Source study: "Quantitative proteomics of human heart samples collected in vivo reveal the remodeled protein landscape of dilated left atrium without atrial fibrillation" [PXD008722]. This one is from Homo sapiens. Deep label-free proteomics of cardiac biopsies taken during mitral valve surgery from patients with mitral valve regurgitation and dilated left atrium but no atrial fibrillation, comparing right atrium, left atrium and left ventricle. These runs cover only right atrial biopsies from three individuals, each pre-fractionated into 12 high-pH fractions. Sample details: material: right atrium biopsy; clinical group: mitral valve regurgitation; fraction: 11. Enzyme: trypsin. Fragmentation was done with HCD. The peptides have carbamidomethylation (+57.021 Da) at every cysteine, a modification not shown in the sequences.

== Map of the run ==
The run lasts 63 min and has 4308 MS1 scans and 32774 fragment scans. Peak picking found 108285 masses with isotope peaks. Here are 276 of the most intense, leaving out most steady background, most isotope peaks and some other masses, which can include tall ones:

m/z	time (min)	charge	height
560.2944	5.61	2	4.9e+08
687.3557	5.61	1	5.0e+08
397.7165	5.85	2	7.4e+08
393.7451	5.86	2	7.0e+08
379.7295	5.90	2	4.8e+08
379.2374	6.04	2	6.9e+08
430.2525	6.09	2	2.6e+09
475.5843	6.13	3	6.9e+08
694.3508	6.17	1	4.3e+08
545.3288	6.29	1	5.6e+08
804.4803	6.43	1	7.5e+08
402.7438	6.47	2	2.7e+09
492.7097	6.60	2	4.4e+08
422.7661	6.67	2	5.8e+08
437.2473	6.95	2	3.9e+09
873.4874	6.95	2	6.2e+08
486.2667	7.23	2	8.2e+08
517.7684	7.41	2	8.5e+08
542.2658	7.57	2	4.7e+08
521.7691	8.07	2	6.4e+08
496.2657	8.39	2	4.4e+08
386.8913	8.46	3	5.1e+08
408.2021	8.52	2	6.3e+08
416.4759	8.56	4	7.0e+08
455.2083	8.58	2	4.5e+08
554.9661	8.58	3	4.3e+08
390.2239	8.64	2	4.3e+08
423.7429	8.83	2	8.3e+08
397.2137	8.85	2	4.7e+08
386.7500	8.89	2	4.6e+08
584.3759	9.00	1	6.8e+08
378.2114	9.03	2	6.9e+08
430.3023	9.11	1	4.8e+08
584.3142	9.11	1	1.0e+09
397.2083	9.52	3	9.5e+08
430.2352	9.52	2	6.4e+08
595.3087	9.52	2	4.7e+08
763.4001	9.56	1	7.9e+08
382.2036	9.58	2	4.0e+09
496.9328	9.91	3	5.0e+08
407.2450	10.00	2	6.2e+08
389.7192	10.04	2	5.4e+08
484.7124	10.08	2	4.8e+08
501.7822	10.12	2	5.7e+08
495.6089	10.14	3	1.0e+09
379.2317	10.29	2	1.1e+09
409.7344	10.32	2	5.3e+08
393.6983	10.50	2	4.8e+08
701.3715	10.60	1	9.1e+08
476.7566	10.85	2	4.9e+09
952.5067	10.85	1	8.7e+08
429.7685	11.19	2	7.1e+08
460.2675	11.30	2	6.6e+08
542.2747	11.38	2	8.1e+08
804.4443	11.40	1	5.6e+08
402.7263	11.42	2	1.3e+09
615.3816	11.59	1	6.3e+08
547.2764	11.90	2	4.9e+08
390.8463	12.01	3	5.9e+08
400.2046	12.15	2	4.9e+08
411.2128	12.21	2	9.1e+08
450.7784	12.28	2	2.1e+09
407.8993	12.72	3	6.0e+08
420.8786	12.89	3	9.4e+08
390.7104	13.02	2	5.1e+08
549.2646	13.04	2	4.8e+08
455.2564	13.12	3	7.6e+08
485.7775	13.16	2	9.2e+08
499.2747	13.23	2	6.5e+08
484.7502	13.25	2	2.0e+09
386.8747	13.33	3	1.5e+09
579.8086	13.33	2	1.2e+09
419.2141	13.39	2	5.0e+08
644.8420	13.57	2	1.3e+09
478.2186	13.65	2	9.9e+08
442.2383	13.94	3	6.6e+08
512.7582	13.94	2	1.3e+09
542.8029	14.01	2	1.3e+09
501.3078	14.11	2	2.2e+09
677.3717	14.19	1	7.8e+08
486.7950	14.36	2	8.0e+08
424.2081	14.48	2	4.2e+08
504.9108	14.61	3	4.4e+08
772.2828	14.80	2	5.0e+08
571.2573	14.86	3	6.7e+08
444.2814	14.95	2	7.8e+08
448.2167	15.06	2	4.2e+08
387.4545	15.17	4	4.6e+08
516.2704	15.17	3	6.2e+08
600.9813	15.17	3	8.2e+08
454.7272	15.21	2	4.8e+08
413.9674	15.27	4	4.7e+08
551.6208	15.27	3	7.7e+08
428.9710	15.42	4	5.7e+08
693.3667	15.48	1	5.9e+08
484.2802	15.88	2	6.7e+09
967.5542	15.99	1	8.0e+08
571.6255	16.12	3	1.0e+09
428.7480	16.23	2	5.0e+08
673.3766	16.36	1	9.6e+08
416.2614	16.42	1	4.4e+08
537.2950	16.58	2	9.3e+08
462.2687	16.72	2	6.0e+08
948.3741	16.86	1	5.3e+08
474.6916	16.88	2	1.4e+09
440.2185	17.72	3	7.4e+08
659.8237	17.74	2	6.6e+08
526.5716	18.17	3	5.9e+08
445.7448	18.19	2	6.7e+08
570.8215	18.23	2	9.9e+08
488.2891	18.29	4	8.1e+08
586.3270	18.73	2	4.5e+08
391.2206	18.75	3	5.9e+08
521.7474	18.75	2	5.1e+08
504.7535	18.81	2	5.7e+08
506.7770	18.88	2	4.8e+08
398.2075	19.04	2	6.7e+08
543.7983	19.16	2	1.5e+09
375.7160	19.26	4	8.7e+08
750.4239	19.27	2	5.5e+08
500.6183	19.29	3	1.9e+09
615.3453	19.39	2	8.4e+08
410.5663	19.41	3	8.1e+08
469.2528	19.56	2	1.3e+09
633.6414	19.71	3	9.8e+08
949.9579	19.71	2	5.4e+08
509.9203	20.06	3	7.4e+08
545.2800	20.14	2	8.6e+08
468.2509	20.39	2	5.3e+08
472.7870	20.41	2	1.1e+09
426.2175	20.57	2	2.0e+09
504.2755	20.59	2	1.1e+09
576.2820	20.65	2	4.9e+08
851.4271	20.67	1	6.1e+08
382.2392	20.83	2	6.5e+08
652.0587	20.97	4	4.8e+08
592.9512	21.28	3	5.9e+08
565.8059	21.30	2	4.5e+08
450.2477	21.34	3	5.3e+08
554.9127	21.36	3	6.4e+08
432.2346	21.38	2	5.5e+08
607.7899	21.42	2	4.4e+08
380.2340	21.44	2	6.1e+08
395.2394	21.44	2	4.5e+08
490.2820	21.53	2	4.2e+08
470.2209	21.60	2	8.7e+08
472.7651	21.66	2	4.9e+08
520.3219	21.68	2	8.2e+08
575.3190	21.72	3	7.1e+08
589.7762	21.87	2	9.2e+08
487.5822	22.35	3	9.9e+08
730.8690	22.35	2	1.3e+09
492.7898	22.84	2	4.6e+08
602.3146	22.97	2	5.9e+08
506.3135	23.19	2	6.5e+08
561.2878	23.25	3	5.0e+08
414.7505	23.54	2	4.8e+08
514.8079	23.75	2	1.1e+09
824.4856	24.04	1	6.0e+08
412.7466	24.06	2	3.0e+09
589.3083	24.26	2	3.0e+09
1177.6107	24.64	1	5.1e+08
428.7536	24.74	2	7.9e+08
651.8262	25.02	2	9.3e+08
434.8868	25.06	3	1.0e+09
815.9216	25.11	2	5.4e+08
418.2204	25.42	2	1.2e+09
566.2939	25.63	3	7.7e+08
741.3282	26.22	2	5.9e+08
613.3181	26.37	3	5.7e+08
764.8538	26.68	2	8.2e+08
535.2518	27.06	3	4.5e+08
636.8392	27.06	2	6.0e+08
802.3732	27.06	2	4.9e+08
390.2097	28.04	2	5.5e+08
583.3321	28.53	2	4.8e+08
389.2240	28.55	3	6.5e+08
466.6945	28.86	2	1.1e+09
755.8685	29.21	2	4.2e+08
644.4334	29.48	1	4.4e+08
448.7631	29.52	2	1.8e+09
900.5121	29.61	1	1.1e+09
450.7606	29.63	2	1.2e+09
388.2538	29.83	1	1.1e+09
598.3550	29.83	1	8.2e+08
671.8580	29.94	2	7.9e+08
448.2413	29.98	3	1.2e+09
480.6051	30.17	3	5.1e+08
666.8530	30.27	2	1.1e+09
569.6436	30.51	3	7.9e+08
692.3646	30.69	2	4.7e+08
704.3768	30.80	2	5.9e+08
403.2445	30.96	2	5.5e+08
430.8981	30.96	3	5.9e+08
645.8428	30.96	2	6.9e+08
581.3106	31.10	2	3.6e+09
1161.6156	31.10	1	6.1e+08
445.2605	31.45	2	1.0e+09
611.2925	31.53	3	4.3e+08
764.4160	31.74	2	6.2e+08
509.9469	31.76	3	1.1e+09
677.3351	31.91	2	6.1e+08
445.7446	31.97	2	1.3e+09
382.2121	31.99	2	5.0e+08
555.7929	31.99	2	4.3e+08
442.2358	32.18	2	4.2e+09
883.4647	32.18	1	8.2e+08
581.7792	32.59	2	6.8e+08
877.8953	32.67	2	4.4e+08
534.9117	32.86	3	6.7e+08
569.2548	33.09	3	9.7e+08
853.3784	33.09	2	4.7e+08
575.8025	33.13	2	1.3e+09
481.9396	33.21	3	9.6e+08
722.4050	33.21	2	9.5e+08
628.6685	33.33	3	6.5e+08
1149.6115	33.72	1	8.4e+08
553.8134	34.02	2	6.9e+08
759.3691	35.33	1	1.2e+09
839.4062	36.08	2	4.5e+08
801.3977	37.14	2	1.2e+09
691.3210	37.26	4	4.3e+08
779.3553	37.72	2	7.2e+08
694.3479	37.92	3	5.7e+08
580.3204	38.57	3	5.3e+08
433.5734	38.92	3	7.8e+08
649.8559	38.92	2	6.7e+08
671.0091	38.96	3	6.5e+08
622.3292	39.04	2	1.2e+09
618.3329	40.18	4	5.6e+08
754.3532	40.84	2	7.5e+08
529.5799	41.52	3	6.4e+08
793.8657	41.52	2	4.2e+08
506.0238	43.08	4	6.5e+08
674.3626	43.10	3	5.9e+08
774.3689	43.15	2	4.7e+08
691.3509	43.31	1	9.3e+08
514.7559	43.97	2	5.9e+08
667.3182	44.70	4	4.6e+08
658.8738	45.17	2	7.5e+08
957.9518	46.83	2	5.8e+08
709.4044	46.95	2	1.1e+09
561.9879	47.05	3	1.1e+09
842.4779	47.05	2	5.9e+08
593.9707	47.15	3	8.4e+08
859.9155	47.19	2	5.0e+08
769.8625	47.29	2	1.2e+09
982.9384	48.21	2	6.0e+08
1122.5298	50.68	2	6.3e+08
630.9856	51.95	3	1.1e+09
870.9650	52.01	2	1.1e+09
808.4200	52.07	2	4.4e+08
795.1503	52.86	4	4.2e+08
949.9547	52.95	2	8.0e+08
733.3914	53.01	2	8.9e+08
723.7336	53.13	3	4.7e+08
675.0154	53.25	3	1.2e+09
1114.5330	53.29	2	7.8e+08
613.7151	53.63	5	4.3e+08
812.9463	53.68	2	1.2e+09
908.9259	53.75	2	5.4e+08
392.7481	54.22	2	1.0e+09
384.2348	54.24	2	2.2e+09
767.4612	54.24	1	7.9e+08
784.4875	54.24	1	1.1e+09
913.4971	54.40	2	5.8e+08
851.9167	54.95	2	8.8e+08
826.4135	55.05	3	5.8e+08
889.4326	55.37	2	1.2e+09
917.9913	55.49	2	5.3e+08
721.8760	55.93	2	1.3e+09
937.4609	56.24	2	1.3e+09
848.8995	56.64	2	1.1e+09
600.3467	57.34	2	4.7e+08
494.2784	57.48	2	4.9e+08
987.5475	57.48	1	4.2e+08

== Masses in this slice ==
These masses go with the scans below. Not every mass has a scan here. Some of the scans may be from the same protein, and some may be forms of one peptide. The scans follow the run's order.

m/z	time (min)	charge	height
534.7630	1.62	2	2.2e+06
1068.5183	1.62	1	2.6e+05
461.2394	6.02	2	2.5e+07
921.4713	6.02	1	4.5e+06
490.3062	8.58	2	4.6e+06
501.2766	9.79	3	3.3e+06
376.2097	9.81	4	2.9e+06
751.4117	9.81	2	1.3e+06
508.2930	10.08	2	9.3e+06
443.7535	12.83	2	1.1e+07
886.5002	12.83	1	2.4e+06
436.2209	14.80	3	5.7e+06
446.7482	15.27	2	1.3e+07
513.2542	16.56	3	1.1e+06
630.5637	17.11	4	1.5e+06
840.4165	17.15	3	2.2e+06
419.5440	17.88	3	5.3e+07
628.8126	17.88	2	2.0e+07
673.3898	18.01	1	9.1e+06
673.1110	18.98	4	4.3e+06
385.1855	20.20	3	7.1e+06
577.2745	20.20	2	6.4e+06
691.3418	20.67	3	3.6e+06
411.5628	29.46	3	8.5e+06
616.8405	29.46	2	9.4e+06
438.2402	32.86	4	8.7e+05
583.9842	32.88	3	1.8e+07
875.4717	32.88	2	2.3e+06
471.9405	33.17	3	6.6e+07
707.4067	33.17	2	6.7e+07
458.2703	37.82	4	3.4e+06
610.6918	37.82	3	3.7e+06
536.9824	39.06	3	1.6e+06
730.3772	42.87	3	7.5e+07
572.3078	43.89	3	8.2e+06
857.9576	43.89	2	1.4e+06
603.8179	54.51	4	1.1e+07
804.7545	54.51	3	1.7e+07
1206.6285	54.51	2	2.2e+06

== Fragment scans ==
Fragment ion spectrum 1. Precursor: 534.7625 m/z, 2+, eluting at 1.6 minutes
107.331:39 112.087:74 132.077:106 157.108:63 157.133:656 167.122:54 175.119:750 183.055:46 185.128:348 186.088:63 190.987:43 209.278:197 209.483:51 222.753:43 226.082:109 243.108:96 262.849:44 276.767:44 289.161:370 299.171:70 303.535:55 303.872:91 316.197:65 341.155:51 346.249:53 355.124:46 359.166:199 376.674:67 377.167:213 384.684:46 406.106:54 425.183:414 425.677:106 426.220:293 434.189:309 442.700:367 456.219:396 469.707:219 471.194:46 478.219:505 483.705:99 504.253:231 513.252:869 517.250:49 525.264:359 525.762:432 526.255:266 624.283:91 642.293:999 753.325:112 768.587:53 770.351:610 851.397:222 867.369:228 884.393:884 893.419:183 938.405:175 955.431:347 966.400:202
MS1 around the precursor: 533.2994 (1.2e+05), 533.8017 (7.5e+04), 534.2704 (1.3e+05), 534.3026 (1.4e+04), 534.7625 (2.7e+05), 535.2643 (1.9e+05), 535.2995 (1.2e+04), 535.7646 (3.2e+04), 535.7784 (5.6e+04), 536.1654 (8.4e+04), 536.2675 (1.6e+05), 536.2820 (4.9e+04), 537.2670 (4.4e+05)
Top candidate: LANQESHNR [99%]
Source protein: Filamin-A-interacting protein 1 (FILIP1, Q7Z7B0)
Explained peaks:
642.293,y5
884.393,y7
513.252,y4
175.119,y1
157.133,a2
770.351,y6
478.219,y8^2+
289.161,y2
442.700,y7^2+
185.128,b2
955.431,y8
434.189,y7-NH3^2+
426.220,y3
867.369,y7-NH3
469.707,y8-NH3^2+
377.167,y6-NH3^2+
938.405,y8-NH3
753.325,y6-NH3
243.108,int. NQ
624.283,y5-H2O
112.087,Imm-R-NH3
299.171,b3
376.674,y6-H2O^2+
186.088,int. AN
157.108,y1-H2O

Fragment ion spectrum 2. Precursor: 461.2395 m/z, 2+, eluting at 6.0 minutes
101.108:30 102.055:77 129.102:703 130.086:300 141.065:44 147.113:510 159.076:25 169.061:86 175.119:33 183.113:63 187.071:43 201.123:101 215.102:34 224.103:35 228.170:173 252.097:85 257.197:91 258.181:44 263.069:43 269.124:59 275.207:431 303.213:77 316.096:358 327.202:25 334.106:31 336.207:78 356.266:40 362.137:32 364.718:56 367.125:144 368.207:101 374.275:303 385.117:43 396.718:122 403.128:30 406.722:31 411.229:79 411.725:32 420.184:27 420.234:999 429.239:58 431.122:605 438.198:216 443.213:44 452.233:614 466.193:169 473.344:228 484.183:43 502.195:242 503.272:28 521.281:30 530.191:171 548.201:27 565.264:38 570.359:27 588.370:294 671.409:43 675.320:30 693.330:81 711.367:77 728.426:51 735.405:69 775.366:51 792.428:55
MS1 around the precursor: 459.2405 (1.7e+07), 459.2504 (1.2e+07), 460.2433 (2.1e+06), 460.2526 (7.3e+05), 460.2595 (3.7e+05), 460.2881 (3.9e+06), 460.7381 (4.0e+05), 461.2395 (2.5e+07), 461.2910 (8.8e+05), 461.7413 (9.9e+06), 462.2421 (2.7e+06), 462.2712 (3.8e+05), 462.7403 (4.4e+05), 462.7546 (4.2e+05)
Top candidate: EGM[+15.9949]DVVKK [99%]
Source protein: Peptidyl-prolyl cis-trans isomerase F, mitochondrial (PPIF, P30405)
Explained peaks:
129.102,y1-H2O
452.233,parent-H2O^2+
431.122,b4-H2O
147.113,y1
275.207,y2
316.096,b3-H2O
374.275,y3
130.086,y1-NH3
588.370,y5
473.344,y4
228.170,int. VK
530.191,b5-H2O
396.718,y7^2+
368.207,y6^2+
257.197,y2-H2O
169.061,b2-H2O
336.207,y6-CH4SO^2+
102.055,a1
711.367,b7-CH4SO
735.405,y6
429.239,parent-CH4SO^2+
364.718,y7-CH4SO^2+
792.428,y7
728.426,y7-CH4SO
775.366,b7
258.181,y2-NH3
187.071,b2
671.409,y6-CH4SO
263.069,int. M[+15.9949]D
356.266,y3-H2O
215.102,int. DV
362.137,int. M[+15.9949]DV
334.106,b3
101.108,Imm-K
548.201,b5
570.359,y5-H2O
159.076,a2

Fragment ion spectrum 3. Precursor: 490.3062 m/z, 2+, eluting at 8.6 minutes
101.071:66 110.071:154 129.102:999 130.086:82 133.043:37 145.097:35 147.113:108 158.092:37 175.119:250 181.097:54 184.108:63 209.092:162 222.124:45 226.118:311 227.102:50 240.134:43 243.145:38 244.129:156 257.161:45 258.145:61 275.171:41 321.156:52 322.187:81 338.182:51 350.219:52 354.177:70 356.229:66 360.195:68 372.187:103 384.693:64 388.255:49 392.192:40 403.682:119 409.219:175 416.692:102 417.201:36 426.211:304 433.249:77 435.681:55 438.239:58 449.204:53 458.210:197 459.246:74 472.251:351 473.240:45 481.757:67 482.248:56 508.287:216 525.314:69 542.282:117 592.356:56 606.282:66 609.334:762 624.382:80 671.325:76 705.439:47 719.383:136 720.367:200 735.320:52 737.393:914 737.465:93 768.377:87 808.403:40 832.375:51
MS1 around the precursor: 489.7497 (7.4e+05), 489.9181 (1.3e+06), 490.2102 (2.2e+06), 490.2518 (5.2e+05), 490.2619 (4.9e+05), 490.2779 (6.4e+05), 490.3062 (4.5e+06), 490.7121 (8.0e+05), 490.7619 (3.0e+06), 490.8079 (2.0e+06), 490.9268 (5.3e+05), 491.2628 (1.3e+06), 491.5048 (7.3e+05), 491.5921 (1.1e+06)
Top candidate: GGKLVHLQK [99%]
Source protein: Fatty acid-binding protein, heart (FABP3, P05413)
Explained peaks:
129.102,y1-H2O
226.118,b3-NH3
508.287,y4-NH3
110.071,Imm-H
147.113,y1
737.465,y6
130.086,y1-NH3
624.382,y5
525.314,y4
356.229,b4
101.071,Imm-Q
258.145,y2-NH3
592.356,b6
388.255,y3
705.439,b7
257.161,y2-H2O
275.171,y2
243.145,b3

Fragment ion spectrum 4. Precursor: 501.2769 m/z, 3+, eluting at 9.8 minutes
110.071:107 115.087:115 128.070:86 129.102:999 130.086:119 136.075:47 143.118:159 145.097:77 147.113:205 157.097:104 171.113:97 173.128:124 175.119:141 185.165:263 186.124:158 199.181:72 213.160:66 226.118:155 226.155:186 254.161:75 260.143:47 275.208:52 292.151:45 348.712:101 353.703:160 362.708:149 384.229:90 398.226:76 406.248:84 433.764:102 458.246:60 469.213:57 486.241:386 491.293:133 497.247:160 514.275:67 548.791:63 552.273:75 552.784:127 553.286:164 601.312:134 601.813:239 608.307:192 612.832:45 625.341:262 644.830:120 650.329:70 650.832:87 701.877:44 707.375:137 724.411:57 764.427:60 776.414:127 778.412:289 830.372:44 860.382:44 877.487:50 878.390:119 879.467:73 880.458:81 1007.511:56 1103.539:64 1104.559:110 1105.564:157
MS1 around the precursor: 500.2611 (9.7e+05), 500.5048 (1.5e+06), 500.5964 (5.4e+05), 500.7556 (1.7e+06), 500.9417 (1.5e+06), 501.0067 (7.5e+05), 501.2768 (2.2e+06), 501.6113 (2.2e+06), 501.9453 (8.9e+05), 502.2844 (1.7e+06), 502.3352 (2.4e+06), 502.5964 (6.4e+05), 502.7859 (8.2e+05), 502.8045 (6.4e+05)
Top candidate: RPQDKVAVSDMKK [99%]
Source protein: Cytoplasmic aconitate hydratase (ACO1, P21399)
Explained peaks:
129.102,y1-H2O
778.412,y7
625.341,b5
147.113,y1
608.307,y5
353.703,b6-H2O^2+
497.247,b4
362.708,b6^2+
707.375,y6
130.086,y1-NH3
406.248,y3
398.226,b7^2+
254.161,b2
548.791,b10^2+
724.411,b6
275.208,y2
877.487,y8

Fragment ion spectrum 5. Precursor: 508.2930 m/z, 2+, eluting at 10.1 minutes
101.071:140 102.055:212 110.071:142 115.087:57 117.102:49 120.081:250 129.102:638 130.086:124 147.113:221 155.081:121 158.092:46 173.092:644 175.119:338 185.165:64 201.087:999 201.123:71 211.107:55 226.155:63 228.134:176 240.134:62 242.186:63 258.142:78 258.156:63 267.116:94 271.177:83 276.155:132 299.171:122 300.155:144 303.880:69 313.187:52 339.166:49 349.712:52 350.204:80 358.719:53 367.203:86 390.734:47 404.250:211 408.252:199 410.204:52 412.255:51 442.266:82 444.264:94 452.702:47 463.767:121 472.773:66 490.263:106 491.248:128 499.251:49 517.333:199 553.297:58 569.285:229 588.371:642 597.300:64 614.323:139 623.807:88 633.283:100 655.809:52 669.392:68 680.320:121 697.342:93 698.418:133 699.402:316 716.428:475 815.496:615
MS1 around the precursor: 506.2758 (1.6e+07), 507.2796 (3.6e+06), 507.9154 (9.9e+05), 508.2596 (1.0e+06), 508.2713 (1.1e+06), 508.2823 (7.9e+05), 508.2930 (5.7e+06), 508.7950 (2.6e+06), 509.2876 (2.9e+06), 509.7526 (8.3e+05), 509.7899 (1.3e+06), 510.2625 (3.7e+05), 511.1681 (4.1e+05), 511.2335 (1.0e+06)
Top candidate: AEVQALKEK [99%]
Source protein: Filamin-A-interacting protein 1 (FILIP1, Q7Z7B0)
Explained peaks:
201.087,b2
173.092,a2
588.371,y5
129.102,y1-H2O
815.496,y7
716.428,y6
699.402,y6-NH3
147.113,y1
102.055,Imm-E
404.250,y3
408.252,y7^2+
517.333,y4
228.134,int. VQ
300.155,b3
101.071,Imm-Q
698.418,y6-H2O
276.155,y2
130.086,y1-NH3
299.171,int. VQA
463.767,y8-H2O^2+
442.266,int. ALKE
350.204,y6-NH3^2+
258.142,y2-H2O
472.773,y8^2+
242.186,int. LK
358.719,y6^2+
313.187,int. QAL
349.712,y6-H2O^2+
410.204,b4-H2O
412.255,int. VQAL
499.251,b5

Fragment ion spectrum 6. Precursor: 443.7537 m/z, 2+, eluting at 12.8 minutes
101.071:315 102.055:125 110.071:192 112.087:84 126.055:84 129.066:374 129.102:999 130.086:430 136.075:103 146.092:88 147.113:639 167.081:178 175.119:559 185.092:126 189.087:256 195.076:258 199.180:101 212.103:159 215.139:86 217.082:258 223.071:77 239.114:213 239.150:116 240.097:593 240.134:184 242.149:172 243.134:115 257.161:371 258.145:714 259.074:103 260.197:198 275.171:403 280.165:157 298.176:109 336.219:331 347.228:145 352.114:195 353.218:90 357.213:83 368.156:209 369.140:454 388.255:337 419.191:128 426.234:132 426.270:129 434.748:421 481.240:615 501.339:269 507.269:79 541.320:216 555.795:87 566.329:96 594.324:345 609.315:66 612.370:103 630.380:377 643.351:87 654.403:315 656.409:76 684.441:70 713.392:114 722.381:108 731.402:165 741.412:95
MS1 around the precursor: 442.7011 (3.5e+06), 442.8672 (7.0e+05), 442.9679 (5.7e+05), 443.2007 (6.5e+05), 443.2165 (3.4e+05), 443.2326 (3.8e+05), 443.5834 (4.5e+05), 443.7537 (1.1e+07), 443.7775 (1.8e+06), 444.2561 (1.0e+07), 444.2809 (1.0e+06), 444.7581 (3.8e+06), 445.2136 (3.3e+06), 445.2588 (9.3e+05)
Top candidate: QQELIQK [99%]
Source protein: ATP-dependent DNA helicase Q1 (RECQL, P46063)
Explained peaks:
129.102,y1-H2O
258.145,y2-NH3
147.113,y1
481.240,b4-H2O
240.097,b2-NH3
369.140,b3-NH3
130.086,y1-NH3
434.748,parent-H2O^2+
275.171,y2
630.380,y5
257.161,y2-H2O
594.324,b5-H2O
388.255,y3
101.071,a1
501.339,y4
239.114,b2-H2O
368.156,b3-H2O
242.149,int. IQ
102.055,Imm-E
243.134,int. EL
722.381,b6-H2O
612.370,y5-H2O
741.412,y6-NH3
215.139,int. EL-CO

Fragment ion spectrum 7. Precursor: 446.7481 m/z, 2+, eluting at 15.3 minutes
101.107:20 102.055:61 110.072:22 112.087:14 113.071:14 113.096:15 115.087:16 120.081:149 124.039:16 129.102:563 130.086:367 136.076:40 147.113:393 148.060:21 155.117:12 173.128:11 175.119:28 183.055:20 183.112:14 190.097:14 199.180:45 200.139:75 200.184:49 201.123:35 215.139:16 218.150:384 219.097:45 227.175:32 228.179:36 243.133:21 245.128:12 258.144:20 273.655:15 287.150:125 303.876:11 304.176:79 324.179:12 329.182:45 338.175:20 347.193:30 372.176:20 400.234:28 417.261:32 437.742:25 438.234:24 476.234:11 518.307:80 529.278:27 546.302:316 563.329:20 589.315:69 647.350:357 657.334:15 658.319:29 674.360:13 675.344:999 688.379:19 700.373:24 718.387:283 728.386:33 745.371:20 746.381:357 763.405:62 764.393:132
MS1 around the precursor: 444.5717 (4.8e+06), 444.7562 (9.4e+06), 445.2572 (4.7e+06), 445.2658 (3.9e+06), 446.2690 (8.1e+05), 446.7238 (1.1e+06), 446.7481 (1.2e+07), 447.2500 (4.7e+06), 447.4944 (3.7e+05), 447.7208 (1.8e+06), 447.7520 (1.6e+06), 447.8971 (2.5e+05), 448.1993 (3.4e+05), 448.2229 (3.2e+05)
Top candidate: FRLEEAK [99%]
Source protein: Filamin-A-interacting protein 1 (FILIP1, Q7Z7B0)
Explained peaks:
675.344,b5
129.102,y1-H2O
147.113,y1
218.150,y2
130.086,y1-NH3
746.381,b6
647.350,a5
546.302,b4
718.387,a6
120.081,Imm-F
287.150,b2-NH3
518.307,a4
304.176,b2
200.139,y2-H2O
589.315,y5
102.055,Imm-E
329.182,y3-H2O
201.123,y2-NH3
417.261,b3
347.193,y3
658.319,b5-NH3
400.234,b3-NH3
529.278,b4-NH3
437.742,parent-H2O^2+
438.234,parent-NH3^2+
243.133,int. LE
101.107,Imm-K
338.175,b5^2+
372.176,int. LEE
215.139,int. LE-CO
657.334,b5-H2O
273.655,b4^2+
112.087,Imm-R-NH3
476.234,y4

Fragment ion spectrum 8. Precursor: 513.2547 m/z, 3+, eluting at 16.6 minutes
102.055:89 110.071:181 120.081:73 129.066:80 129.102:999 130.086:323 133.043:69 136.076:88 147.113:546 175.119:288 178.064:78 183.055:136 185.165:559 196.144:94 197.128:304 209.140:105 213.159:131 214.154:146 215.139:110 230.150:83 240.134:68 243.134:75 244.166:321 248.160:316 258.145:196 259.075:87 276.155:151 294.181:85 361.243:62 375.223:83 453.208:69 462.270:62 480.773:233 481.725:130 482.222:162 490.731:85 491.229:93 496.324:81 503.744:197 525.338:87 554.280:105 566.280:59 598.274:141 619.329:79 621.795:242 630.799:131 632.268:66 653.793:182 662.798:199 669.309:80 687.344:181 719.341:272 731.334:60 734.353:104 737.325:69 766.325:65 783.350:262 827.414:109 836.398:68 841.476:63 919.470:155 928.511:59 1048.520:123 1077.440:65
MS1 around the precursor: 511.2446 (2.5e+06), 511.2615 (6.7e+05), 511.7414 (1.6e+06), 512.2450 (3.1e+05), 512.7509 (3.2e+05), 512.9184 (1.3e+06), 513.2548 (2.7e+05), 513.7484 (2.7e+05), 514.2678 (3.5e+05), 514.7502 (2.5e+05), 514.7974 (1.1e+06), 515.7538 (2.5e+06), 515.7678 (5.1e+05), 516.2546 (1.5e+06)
Top candidate: VLEM[+15.9949]EGKDEEITK via the M+1 peak [99%]
Source protein: Filamin-A-interacting protein 1 (FILIP1, Q7Z7B0)
Explained peaks:
129.102,y1-H2O
185.165,a2
147.113,y1
130.086,y1-NH3
248.160,y2
719.341,y12^2+
662.798,y11^2+
653.793,y11-H2O^2+
687.344,y12-CH4SO^2+
919.470,y8
598.274,y10^2+
213.159,b2
630.799,y11-CH4SO^2+
1048.520,y9
554.280,b5-CH4SO
734.353,y6
102.055,Imm-E
230.150,y2-H2O
619.329,y5
361.243,y3
566.280,y10-CH4SO^2+

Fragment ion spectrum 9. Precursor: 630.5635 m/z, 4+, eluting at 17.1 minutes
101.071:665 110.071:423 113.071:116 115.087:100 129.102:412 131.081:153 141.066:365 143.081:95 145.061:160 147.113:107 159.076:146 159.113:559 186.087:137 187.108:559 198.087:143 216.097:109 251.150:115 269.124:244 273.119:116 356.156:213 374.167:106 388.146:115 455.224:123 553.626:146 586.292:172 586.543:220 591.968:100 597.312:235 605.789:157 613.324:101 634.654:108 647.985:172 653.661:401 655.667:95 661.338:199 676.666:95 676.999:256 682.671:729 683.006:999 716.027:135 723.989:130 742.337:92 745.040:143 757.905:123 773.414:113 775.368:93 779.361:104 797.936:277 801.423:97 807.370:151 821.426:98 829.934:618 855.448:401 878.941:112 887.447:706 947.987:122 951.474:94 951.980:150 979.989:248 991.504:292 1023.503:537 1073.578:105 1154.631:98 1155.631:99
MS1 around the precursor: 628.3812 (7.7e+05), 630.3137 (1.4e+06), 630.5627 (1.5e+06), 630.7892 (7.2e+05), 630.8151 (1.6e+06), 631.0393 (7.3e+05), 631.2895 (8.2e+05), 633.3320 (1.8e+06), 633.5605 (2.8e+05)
Top candidate: GTQSVSGQDGSSQRPTPTRIPM[+15.9949]SK via the M+1 peak [85%]
Source protein: Filamin-A-interacting protein 1 (FILIP1, Q7Z7B0)
Explained peaks:
683.006,y19^3+ M+1
682.671,y19^3+
887.447,y16^2+
101.071,Imm-Q
829.934,y15^2+
1023.503,y19^2+
129.102,y1-H2O
855.448,y16-CH4SO^2+
653.661,y18^3+
141.066,b2-H2O
991.504,y19-CH4SO^2+
797.936,y15-CH4SO^2+
979.989,y18^2+
269.124,b3-H2O
356.156,b4-H2O
131.081,a2
951.980,y17^2+ M+1
553.626,y15^3+
159.076,b2
455.224,b5-H2O
757.905,y13^2+
947.987,y18-CH4SO^2+
273.119,int. SGQ
388.146,int. SGQD
878.941,y16-NH3^2+
634.654,y17^3+
147.113,y1
374.167,b4
591.968,y16^3+
821.426,y15-NH3^2+
801.423,y14^2+
951.474,y17^2+

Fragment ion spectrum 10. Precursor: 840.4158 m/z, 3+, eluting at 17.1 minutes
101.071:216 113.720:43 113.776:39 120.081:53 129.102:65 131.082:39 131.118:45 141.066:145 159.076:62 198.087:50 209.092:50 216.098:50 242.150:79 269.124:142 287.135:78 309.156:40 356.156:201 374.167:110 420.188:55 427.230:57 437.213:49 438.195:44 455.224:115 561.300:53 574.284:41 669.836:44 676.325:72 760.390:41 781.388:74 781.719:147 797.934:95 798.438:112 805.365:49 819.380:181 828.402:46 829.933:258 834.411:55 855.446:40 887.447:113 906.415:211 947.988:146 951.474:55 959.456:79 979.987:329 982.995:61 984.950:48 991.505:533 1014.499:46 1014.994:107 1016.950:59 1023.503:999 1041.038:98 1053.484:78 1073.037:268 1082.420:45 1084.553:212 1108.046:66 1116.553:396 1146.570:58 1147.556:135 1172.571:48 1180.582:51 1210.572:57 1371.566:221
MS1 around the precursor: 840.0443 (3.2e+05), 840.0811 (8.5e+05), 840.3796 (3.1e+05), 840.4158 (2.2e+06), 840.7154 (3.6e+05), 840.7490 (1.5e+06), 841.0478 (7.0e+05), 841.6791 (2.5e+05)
Top candidate: GTQSVSGQDGSSQRPTPTRIPM[+15.9949]SK via the M+1 peak [85%]
Source protein: Filamin-A-interacting protein 1 (FILIP1, Q7Z7B0)
Explained peaks:
1023.503,y19^2+
991.505,y19-CH4SO^2+
1116.553,y21^2+
979.987,y18^2+
1073.037,y20^2+
829.933,y15^2+
101.071,Imm-Q
1084.553,y21-CH4SO^2+
356.156,b4-H2O
947.988,y18-CH4SO^2+
141.066,b2-H2O
269.124,b3-H2O
455.224,b5-H2O
887.447,y16^2+
798.438,y15-CH4SO^2+ M+1
374.167,b4
1014.994,y19-NH3^2+
1041.038,y20-CH4SO^2+
797.934,y15-CH4SO^2+
287.135,b3
1108.046,y21-NH3^2+
129.102,y1-H2O
159.076,b2
834.411,parent-NH3^3+
951.474,y17^2+
1180.582,y22^2+
198.087,int. QS-H2O
216.098,int. QS
1014.499,y19-H2O^2+
574.284,y5-NH3
855.446,y16-CH4SO^2+
131.082,a2

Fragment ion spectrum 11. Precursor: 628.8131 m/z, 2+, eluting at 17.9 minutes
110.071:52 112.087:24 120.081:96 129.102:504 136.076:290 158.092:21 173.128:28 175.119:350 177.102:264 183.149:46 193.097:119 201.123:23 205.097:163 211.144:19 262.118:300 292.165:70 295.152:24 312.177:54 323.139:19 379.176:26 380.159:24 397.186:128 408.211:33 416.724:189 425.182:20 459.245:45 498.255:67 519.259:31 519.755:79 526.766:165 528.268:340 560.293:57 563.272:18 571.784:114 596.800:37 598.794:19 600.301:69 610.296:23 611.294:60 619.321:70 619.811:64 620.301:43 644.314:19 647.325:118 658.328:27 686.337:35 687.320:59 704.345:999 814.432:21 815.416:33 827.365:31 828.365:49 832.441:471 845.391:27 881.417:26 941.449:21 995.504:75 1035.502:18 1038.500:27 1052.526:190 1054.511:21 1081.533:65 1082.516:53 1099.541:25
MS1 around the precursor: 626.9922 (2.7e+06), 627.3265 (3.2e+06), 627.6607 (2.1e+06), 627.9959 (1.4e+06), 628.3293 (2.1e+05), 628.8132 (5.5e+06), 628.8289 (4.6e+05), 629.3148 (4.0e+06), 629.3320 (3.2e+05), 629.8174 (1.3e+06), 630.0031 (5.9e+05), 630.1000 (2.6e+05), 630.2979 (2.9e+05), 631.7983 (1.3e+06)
Top candidate: GFGYKGSTFHR [99%]
Source protein: Peptidyl-prolyl cis-trans isomerase F, mitochondrial (PPIF, P30405)
Explained peaks:
704.345,y6
832.441,y7
175.119,y1
262.118,b3
136.076,Imm-Y
177.102,a2
1052.526,y9
416.724,y7^2+
526.766,y9^2+
205.097,b2
397.186,a4
647.325,y5
120.081,Imm-F
995.504,y8
292.165,int. YK
600.301,y10^2+
498.255,y8^2+
619.811,parent-H2O^2+
687.320,y6-NH3
560.293,y4
312.177,y2
110.071,Imm-H
459.245,y3
620.301,parent-NH3^2+
686.337,y6-H2O
815.416,y7-NH3
408.211,y7-NH3^2+
295.152,y2-NH3
112.087,Imm-R-NH3
610.296,b6
158.092,y1-NH3
814.432,y7-H2O
425.182,b4
1035.502,y9-NH3

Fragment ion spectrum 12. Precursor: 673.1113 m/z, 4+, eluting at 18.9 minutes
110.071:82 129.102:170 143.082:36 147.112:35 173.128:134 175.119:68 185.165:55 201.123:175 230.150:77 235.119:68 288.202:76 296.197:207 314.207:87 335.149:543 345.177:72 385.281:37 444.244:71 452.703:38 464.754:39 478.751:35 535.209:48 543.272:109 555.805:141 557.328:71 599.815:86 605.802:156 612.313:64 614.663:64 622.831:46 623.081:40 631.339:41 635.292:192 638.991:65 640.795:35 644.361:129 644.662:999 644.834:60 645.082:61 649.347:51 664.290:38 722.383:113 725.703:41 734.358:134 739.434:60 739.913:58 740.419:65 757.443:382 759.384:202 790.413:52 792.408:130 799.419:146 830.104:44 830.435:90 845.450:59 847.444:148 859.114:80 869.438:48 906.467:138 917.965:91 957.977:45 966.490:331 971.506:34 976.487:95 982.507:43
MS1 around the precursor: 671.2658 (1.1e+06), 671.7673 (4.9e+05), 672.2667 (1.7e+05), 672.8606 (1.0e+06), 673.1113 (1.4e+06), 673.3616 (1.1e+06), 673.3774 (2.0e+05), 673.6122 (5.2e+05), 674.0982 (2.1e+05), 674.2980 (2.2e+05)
Top candidate: ISLVTKDPPHRPHPHELVGKDCR via the M+1 peak [99%]
Source protein: Transcription factor p65 (RELA, Q04206)
Explained peaks:
644.662,y16^3+
335.149,y2
757.443,b7
966.490,y16^2+
296.197,b3-H2O
759.384,y19^3+
635.292,y5
201.123,b2
605.802,y10^2+
847.444,y7
173.128,a2
734.358,y6
792.408,y20^3+
722.383,int. PPHRPH
976.487,y8
917.965,y15^2+
830.435,y21^3+ M+1
314.207,b3
110.071,Imm-H
859.114,y22^3+
230.150,int. TK
345.177,int. TKD
444.244,int. VTKD
175.119,y1
235.119,int. PH
740.419,b7-NH3
614.663,b16^3+
612.313,y15^3+
739.434,b7-H2O
739.913,b13^2+
869.438,y14^2+
622.831,y21^4+
957.977,y16-NH3^2+
830.104,y21^3+
725.703,y18^3+
623.081,y21^4+ M+1

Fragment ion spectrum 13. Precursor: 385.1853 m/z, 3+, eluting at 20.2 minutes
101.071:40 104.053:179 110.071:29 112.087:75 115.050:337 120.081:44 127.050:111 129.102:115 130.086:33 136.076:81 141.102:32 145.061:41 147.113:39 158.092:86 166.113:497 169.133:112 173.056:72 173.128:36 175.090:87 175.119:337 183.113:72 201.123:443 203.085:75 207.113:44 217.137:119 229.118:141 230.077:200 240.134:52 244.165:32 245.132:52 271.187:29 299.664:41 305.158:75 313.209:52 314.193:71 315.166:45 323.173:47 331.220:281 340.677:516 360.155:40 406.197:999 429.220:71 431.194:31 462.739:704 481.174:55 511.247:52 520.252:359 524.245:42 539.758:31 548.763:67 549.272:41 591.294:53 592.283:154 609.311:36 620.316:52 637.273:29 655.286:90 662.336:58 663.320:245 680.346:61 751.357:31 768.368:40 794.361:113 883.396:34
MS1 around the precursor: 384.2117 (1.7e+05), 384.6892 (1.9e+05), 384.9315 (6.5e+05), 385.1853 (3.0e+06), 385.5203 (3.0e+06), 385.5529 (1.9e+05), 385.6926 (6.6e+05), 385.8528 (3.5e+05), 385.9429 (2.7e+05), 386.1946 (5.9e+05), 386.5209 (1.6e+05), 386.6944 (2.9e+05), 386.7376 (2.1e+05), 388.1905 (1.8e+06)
Top candidate: GGDLMAYDRR [99%]
Source protein: Heterogeneous nuclear ribonucleoprotein K (HNRNPK, P61978)
Explained peaks:
406.197,y6^2+
462.739,y7^2+
340.677,y5^2+
166.113,y2^2+
201.123,int. DL-CO
520.252,y8^2+
175.119,y1
115.050,b2
331.220,y2
663.320,y5-NH3
230.077,b3
104.053,Imm-M
592.283,y4-NH3
229.118,int. DL
217.137,int. LM-CO
794.361,y6-NH3
175.090,int. MA-CO
158.092,y1-NH3
136.076,Imm-Y
112.087,Imm-R-NH3
305.158,y4^2+
203.085,int. MA
173.056,int. GD
429.220,y3-NH3
314.193,y2-NH3
548.763,y9^2+
680.346,y5
662.336,y5-H2O
481.174,int. MAYD
591.294,y4-H2O
313.209,y2-H2O
245.132,int. LM
511.247,y8-H2O^2+
145.061,int. GD-CO
360.155,int. DLM
609.311,y4
539.758,y9-H2O^2+
431.194,int. DLMA

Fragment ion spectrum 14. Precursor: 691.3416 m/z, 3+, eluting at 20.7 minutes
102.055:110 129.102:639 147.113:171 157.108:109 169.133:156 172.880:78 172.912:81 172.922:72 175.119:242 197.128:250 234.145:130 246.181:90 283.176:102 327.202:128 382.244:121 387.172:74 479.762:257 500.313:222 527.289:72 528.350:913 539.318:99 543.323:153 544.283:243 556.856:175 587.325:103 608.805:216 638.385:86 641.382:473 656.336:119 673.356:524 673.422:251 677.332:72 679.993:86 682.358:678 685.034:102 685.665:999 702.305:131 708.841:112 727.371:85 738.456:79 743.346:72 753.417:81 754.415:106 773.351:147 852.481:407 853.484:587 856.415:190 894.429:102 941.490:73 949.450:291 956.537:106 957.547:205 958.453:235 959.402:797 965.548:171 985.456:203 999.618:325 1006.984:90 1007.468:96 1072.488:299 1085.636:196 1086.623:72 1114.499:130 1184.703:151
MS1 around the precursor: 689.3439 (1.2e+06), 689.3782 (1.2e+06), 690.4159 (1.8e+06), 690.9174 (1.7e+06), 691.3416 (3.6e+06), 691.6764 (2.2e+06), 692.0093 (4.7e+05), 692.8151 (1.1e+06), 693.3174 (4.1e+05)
Top candidate: RQLEEAEEESQRINANR [99%]
Source protein: Myosin-11 (MYH11, P35749)
Explained peaks:
685.665,parent-NH3^3+
949.450,b16^2+
479.762,y8^2+
544.283,y9^2+
175.119,y1
958.453,y16^2+
608.805,y10^2+
985.456,b8
856.415,b7
1114.499,b9
656.336,b5
708.841,y12^2+
102.055,Imm-E
157.108,y1-H2O
587.325,y5
894.429,y15^2+
727.371,b6
941.490,y8-NH3
527.289,b4
743.346,b12^2+

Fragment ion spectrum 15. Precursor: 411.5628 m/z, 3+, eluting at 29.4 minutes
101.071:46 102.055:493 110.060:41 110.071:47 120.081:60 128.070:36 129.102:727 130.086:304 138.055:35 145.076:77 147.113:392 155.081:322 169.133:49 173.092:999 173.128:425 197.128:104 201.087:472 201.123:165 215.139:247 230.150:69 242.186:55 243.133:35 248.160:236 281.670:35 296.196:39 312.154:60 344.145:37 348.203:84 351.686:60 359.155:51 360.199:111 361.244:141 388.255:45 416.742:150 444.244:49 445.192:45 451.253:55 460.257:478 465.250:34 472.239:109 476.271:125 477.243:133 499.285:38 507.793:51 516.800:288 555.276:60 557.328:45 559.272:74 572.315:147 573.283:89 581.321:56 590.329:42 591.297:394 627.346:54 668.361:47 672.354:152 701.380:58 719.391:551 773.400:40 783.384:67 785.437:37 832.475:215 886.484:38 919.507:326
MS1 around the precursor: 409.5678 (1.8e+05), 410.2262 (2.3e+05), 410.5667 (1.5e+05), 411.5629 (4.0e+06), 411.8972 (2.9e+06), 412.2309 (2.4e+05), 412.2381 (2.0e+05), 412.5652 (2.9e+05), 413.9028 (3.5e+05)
Top candidate: AELSLKDDLTK [99%]
Source protein: Filamin-A-interacting protein 1 (FILIP1, Q7Z7B0)
Explained peaks:
173.092,a2
129.102,y1-H2O
719.391,y6
102.055,Imm-E
460.257,y8^2+
201.087,b2
173.128,int. LS-CO
591.297,y5
147.113,y1
919.507,y8
130.086,y1-NH3
516.800,y9^2+
215.139,int. LT
248.160,y2
832.475,y7
201.123,int. LS
416.742,y7^2+
572.315,y10-H2O^2+
361.244,y3
476.271,y4
360.199,y6^2+
472.239,int. LKDD
197.128,int. LT-H2O
573.283,y5-H2O
230.150,y2-H2O
351.686,y6-NH3^2+
701.380,y6-H2O
581.321,y10^2+
242.186,int. LK
451.253,y8-H2O^2+
507.793,y9-H2O^2+
359.155,int. KDD
444.244,int. SLKD
445.192,int. DDLT
344.145,int. DDL
243.133,int. EL

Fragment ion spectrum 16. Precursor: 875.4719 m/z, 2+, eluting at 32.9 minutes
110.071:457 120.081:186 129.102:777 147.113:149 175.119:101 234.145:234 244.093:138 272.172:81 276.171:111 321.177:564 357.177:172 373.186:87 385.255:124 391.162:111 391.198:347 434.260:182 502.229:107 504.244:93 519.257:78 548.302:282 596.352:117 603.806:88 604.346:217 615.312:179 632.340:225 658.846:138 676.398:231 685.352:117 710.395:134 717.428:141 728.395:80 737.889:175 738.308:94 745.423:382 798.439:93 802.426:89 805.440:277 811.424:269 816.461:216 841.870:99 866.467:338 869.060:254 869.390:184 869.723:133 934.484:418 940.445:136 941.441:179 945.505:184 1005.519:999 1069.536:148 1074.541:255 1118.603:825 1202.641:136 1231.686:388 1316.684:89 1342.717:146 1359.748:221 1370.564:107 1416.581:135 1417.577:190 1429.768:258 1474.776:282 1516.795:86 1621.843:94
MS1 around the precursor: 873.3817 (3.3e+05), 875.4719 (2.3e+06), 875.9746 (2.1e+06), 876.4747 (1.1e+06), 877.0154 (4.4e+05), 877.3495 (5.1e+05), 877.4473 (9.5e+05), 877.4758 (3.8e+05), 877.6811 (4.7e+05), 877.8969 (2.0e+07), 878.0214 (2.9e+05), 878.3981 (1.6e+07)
Top candidate: KFDQLLAEEKNISSK [99%]
Source protein: Myosin-11 (MYH11, P35749)
Explained peaks:
1005.519,y9
1118.603,y10
129.102,y1-H2O
321.177,y3
934.484,y8
1231.686,y11
745.423,b6
391.198,b3
866.467,parent-H2O^2+
548.302,y5
1474.776,y13
805.440,y7
811.424,y14^2+
1429.768,b12
1074.541,b9
234.145,y2
676.398,y6
632.340,b5
1359.748,y12
604.346,a5
816.461,b7
120.081,Imm-F
945.505,b8
434.260,y4
615.312,b5-NH3
737.889,y13^2+
357.177,int. DQL
147.113,y1
1342.717,y12-NH3
717.428,a6
658.846,b11^2+
244.093,int. DQ
1202.641,b10
276.171,b2
391.162,int. FDQ
502.229,b4-NH3
1621.843,y14
504.244,int. FDQL
802.426,b14^2+
1316.684,b11
373.186,b3-H2O
1516.795,b13
728.395,b6-NH3
519.257,b4

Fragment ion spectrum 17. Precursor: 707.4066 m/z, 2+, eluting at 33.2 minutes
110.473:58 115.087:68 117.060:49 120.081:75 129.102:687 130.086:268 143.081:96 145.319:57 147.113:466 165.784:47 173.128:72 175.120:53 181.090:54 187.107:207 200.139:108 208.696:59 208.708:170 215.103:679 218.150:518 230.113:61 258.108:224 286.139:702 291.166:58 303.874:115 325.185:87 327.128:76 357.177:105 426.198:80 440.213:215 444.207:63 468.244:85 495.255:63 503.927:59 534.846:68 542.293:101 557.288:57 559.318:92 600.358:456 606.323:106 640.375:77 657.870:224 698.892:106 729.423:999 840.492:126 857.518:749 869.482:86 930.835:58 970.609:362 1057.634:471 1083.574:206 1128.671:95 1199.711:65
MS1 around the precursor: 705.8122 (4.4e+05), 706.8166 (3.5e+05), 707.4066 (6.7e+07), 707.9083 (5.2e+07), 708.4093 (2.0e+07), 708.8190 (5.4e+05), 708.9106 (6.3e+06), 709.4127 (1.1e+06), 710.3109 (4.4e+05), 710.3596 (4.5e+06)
Top candidate: VDAASLKGLNNLAK [99%]
Source protein: Decorin (DCN, P07585)
Explained peaks:
729.423,y7
857.518,y8
286.139,b3
129.102,y1-H2O
215.103,b2
218.150,y2
1057.634,y10
147.113,y1
600.358,y12^2+
970.609,y9
130.086,y1-NH3
258.108,int. DAA
657.870,y13^2+
187.107,a2
1083.574,b11
840.492,y8-NH3
200.139,y2-H2O
698.892,parent-NH3^2+
357.177,b4
542.293,b11^2+
143.081,int. AA
1128.671,y11
559.318,y5
426.198,b5-H2O
115.087,int. AA-CO
1199.711,y12
444.207,b5
230.113,int. AAS
557.288,b6

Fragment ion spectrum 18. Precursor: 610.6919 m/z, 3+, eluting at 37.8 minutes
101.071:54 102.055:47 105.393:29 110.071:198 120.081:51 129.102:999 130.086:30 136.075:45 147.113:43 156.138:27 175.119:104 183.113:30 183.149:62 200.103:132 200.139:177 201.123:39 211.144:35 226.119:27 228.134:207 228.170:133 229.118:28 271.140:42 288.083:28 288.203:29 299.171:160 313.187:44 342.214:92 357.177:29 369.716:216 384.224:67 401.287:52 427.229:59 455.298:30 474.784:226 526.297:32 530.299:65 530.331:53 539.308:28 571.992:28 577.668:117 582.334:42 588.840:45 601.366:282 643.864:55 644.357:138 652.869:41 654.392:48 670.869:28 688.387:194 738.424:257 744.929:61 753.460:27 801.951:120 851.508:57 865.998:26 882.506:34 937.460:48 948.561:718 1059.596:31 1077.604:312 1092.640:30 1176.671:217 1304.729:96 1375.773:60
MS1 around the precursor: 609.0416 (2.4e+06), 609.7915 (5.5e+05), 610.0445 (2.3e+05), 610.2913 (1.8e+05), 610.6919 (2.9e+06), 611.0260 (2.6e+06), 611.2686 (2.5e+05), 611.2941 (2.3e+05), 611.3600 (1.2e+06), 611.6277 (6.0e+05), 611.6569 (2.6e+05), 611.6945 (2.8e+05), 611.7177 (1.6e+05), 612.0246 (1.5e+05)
Top candidate: VKNLAQVEPLHAEILR [99%]
Source protein: ABC-type organic anion transporter ABCA8 (ABCA8, O94911)
Explained peaks:
948.561,y8
1077.604,y9
601.366,y5
738.424,y6
474.784,y8^2+
1176.671,y10
369.716,y6^2+
228.134,int. NL
110.071,Imm-H
688.387,y12^2+
200.139,int. NL-CO
299.171,int. NLA
644.357,y11-NH3^2+
228.170,b2
200.103,int. AQ
801.951,y14^2+
577.668,y15^3+
175.119,y1
1304.729,y11
342.214,b3
530.299,y9-H2O^2+
744.929,y13^2+
1375.773,y12
427.229,int. NLAQ
851.508,y7
643.864,y11-H2O^2+
101.071,Imm-Q
530.331,y4
401.287,y3
654.392,b6
102.055,Imm-E
588.840,y10^2+
313.187,int. LAQ
652.869,y11^2+
201.123,int. VE-CO
211.144,b2-NH3
882.506,b8
1059.596,y9-H2O
455.298,b4
1092.640,b10
288.203,y2
357.177,int. QVE
229.118,int. VE
539.308,y9^2+
753.460,b7
865.998,y15^2+

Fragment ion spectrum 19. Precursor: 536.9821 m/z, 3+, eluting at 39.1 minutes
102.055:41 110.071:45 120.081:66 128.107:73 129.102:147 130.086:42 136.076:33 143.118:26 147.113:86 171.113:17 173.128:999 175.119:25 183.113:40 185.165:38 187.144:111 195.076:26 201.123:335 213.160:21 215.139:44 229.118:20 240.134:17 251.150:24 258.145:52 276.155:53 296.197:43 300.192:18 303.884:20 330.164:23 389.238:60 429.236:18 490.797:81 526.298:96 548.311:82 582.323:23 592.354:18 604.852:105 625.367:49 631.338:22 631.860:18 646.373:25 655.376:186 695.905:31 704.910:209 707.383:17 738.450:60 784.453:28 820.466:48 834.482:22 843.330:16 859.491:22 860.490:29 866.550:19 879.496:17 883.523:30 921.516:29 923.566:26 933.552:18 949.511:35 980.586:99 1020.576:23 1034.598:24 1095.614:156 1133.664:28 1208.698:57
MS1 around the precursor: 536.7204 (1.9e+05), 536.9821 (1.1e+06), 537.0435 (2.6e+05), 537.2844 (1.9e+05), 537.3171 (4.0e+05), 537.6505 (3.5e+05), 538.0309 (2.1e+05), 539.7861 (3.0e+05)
Top candidate: SIVTLDGGKLVHLQ[+0.9840]K [99%]
Source protein: Fatty acid-binding protein, heart (FABP3, P05413)
Explained peaks:
173.128,a2
201.123,b2
704.910,y13^2+
655.376,y12^2+
1095.614,y10
129.102,y1-H2O
187.144,int. TL-CO
604.852,y11^2+
980.586,y9
526.298,y4
147.113,y1
548.311,y10^2+
490.797,y9^2+
738.450,y6
389.238,y3
1208.698,y11
276.155,y2
258.145,y2-H2O
625.367,y5
110.071,Imm-H
215.139,int. TL
130.086,y1-NH3
183.113,b2-H2O
185.165,int. IV-CO
695.905,y13-H2O^2+
923.566,y8
646.373,y12-H2O^2+
251.150,int. HL
330.164,int. TLD
213.160,int. IV
229.118,int. LD
866.550,y7
429.236,int. VTLD
300.192,b3

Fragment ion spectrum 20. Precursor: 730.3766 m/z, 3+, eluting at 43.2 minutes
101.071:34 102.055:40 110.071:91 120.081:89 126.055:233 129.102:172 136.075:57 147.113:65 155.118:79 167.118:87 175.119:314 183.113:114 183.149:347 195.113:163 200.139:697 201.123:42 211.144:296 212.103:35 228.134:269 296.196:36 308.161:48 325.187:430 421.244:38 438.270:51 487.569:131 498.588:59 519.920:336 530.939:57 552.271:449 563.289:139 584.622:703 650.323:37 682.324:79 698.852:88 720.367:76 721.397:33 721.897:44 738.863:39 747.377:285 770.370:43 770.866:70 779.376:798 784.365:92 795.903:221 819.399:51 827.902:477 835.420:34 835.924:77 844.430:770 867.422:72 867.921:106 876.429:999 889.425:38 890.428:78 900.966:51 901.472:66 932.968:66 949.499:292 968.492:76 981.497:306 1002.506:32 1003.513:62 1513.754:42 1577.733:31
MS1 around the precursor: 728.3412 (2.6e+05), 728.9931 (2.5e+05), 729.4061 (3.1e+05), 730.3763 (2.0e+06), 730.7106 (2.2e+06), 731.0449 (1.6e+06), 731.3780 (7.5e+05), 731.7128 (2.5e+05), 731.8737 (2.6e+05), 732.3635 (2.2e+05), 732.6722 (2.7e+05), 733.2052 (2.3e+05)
Top candidate: NLPLPPPPPPRGGDLM[+15.9949]AYDR [90%]
Source protein: Heterogeneous nuclear ribonucleoprotein K (HNRNPK, P61978)
Explained peaks:
876.429,y16^2+
779.376,y14^2+
844.430,y16-CH4SO^2+
200.139,a2
827.902,y15^2+
325.187,b3
183.149,int. LP-CO
175.119,y1
981.497,y18^2+
211.144,int. LP
949.499,y18-CH4SO^2+
747.377,y14-CH4SO^2+
228.134,b2
795.903,y15-CH4SO^2+
195.113,int. PP
867.921,y16-NH3^2+
784.365,y6
167.118,int. PP-CO
682.324,y12^2+
720.367,y6-CH4SO
867.422,y16-H2O^2+
770.866,y14-NH3^2+
932.968,y17^2+
901.472,y17-CH4SO^2+ M+1
136.075,Imm-Y
900.966,y17-CH4SO^2+
438.270,b4
308.161,b3-NH3
770.370,y14-H2O^2+
421.244,b4-NH3
650.323,y12-CH4SO^2+

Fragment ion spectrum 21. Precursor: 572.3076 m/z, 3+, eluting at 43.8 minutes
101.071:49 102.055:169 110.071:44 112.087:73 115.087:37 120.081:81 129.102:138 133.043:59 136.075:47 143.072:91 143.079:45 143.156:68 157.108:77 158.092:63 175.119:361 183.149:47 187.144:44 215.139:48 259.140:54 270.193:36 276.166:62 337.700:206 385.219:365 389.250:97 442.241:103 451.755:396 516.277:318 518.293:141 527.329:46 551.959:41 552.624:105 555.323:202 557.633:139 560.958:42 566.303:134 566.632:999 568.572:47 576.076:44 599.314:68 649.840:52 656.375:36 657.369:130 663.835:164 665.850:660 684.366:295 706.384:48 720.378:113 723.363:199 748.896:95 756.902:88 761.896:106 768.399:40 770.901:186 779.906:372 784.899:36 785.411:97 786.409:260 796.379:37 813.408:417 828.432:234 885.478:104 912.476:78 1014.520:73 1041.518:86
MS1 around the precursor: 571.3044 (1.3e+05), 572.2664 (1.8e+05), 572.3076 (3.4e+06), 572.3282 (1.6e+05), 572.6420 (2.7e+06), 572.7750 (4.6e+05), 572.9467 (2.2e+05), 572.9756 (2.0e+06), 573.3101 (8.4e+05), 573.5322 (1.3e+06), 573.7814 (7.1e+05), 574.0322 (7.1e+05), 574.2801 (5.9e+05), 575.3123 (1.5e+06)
Top candidate: RLDGIEEVEREITR [99%]
Source protein: Filamin-A-interacting protein 1 (FILIP1, Q7Z7B0)
Explained peaks:
566.632,parent-NH3^3+
665.850,y11^2+
813.408,b7
451.755,y7^2+
779.906,y13^2+
385.219,b3
175.119,y1
516.277,y8^2+
684.366,b6
786.409,y6-NH3
337.700,y5^2+
555.323,b5
723.363,y12^2+
770.901,b13^2+
102.055,Imm-E
663.835,b11^2+
518.293,y4
566.303,parent-H2O^3+
657.369,y5-NH3
720.378,b12^2+
761.896,b13-H2O^2+
885.478,y7-NH3
442.241,b4
389.250,y3
785.411,a7
1041.518,b9
912.476,b8
157.108,y1-H2O
1014.520,y8-NH3
112.087,Imm-R-NH3
599.314,b10^2+
158.092,y1-NH3
276.166,y2
259.140,y2-NH3
215.139,int. IT
527.329,a5
187.144,int. IT-CO
796.379,b7-NH3
270.193,b2
656.375,a6

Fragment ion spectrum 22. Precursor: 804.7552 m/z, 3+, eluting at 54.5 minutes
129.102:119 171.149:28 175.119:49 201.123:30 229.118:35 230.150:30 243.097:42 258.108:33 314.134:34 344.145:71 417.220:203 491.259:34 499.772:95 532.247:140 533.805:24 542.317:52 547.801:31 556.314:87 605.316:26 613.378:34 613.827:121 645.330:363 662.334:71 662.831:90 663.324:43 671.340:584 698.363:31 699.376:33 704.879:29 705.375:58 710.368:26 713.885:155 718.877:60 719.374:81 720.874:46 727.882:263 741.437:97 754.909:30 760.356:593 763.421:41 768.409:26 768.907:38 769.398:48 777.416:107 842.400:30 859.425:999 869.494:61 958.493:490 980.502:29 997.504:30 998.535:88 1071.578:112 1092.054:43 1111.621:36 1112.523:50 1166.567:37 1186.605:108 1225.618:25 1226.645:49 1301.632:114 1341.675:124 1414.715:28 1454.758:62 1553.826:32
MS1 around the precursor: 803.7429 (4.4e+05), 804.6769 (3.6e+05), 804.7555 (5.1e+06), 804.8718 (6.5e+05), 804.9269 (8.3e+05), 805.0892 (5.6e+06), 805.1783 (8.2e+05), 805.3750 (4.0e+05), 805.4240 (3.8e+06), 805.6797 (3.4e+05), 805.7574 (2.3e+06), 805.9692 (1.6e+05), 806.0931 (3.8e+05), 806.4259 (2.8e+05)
Top candidate: TKNRLQQELDDLVVDLDNQR [99%]
Source protein: Myosin-11 (MYH11, P35749)
Explained peaks:
859.425,y7
760.356,y6
671.340,b11^2+
958.493,y8
645.330,y5
727.882,b12^2+
417.220,y3
532.247,y4
1341.675,b11
613.827,b10^2+
1301.632,y11
1071.578,y9
1186.605,y10
777.416,b13^2+
741.437,b6
499.772,b8^2+
662.831,b11-NH3^2+
998.535,b8
556.314,b9^2+
719.374,b12-NH3^2+
344.145,int. LDD
662.334,b11-H2O^2+
1454.758,b12
869.494,b7
718.877,b12-H2O^2+
1226.645,b10
175.119,y1
1092.054,y18^2+
768.907,b13-NH3^2+
1111.621,b9
229.118,int. LD
613.378,b5
491.259,b8-NH3^2+
258.108,int. QE
1553.826,b13
547.801,b9-NH3^2+
230.150,b2
201.123,int. LD-CO
842.400,y7-NH3
1414.715,y12
768.409,b13-H2O^2+
605.316,b10-NH3^2+

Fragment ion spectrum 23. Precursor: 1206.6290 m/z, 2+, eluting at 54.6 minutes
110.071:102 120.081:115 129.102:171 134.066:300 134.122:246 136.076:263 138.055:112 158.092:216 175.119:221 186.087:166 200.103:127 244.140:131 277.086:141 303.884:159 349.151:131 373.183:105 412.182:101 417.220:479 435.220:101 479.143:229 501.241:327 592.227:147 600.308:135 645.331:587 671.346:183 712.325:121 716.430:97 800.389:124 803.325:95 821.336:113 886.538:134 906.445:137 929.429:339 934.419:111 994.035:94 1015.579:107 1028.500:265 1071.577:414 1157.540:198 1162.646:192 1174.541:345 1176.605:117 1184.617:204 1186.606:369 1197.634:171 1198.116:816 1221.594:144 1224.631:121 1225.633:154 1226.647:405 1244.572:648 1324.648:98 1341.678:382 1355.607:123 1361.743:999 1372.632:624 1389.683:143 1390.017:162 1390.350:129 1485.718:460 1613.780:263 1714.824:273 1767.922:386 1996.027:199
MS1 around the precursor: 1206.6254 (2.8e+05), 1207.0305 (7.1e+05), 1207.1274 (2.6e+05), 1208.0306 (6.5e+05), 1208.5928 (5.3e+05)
Same neutral mass as scan 22, in a different charge state and at about the same time. Shared peaks include that scan's b10, b11, b11^2+, y1, y3, y5, y9 and y10.
Top candidate: TKNRLQQELDDLVVDLDNQR [90%]
Source protein: Myosin-11 (MYH11, P35749)
Explained peaks:
1198.116,parent-NH3^2+
645.331,y5
417.220,y3
1071.577,y9
1226.647,b10
1767.922,b15
1341.678,b11
1186.606,y10
175.119,y1
158.092,y1-NH3
1996.027,b17
671.346,b11^2+
1324.648,b11-NH3

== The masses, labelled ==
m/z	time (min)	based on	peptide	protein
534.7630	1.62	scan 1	LANQESHNR	FILIP1
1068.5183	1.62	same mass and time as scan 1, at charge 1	LANQESHNR	FILIP1
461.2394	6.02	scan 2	EGM[+15.9949]DVVKK	PPIF
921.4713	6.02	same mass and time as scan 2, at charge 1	EGM[+15.9949]DVVKK	PPIF
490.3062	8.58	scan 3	GGKLVHLQK	FABP3
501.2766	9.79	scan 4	RPQDKVAVSDMKK	ACO1
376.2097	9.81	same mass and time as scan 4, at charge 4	RPQDKVAVSDMKK	ACO1
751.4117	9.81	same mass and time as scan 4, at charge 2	RPQDKVAVSDMKK	ACO1
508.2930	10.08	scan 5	AEVQALKEK	FILIP1
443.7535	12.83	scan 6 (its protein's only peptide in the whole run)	QQELIQK	RECQL (rests on one peptide)
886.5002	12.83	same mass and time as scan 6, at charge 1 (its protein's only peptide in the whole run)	QQELIQK	RECQL (rests on one peptide)
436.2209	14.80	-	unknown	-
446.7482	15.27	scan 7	FRLEEAK	FILIP1
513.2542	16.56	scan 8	VLEM[+15.9949]EGKDEEITK via the M+1 peak	FILIP1
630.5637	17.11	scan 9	GTQSVSGQDGSSQRPTPTRIPM[+15.9949]SK via the M+1 peak	FILIP1
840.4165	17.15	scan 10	GTQSVSGQDGSSQRPTPTRIPM[+15.9949]SK via the M+1 peak	FILIP1
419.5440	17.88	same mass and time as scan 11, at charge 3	GFGYKGSTFHR	PPIF
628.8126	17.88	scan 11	GFGYKGSTFHR	PPIF
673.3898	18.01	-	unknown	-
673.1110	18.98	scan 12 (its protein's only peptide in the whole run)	ISLVTKDPPHRPHPHELVGKDCR via the M+1 peak	RELA (rests on one peptide)
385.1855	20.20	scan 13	GGDLMAYDRR	HNRNPK
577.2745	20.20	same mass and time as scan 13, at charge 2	GGDLMAYDRR	HNRNPK
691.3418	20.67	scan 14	RQLEEAEEESQRINANR	MYH11
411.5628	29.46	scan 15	AELSLKDDLTK	FILIP1
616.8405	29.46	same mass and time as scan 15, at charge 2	AELSLKDDLTK	FILIP1
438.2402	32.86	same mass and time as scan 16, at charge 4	KFDQLLAEEKNISSK	MYH11
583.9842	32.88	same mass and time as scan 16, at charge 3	KFDQLLAEEKNISSK	MYH11
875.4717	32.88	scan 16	KFDQLLAEEKNISSK	MYH11
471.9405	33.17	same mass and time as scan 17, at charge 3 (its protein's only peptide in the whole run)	VDAASLKGLNNLAK	DCN (rests on one peptide)
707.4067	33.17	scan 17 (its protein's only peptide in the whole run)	VDAASLKGLNNLAK	DCN (rests on one peptide)
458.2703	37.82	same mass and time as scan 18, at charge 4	VKNLAQVEPLHAEILR	ABCA8
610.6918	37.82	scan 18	VKNLAQVEPLHAEILR	ABCA8
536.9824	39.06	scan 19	SIVTLDGGKLVHLQ[+0.9840]K	FABP3
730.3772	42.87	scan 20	NLPLPPPPPPRGGDLM[+15.9949]AYDR	HNRNPK
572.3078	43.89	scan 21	RLDGIEEVEREITR	FILIP1
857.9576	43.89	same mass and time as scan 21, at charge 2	RLDGIEEVEREITR	FILIP1
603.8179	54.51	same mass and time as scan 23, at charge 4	TKNRLQQELDDLVVDLDNQR	MYH11
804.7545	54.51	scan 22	TKNRLQQELDDLVVDLDNQR	MYH11
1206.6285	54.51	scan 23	TKNRLQQELDDLVVDLDNQR	MYH11

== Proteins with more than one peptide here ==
- Scans 1, 5, 7, 8, 9, 10, 15 and 21: 7 peptides of Filamin-A-interacting protein 1 (FILIP1, Q7Z7B0). These scans cover residues 321-329, 387-399, 490-500, 599-612, 710-716, 722-730 and 1141-1164 of its 1213 residues.
- Scans 2 and 11: 2 peptides of Peptidyl-prolyl cis-trans isomerase F, mitochondrial (PPIF, P30405). These scans cover residues 87-97 and 176-183 of its 207 residues.
- Scans 3 and 19: 2 peptides of Fatty acid-binding protein, heart (FABP3, P05413). These scans cover residues 83-97 of its 133 residues.
- Scans 13 and 20: 2 peptides of Heterogeneous nuclear ribonucleoprotein K (HNRNPK, P61978). These scans cover residues 306-326 of its 463 residues.
- Scans 14, 16, 22 and 23: 3 peptides of Myosin-11 (MYH11, P35749). These scans cover residues 1421-1440, 1452-1466 and 1884-1900 of its 1972 residues.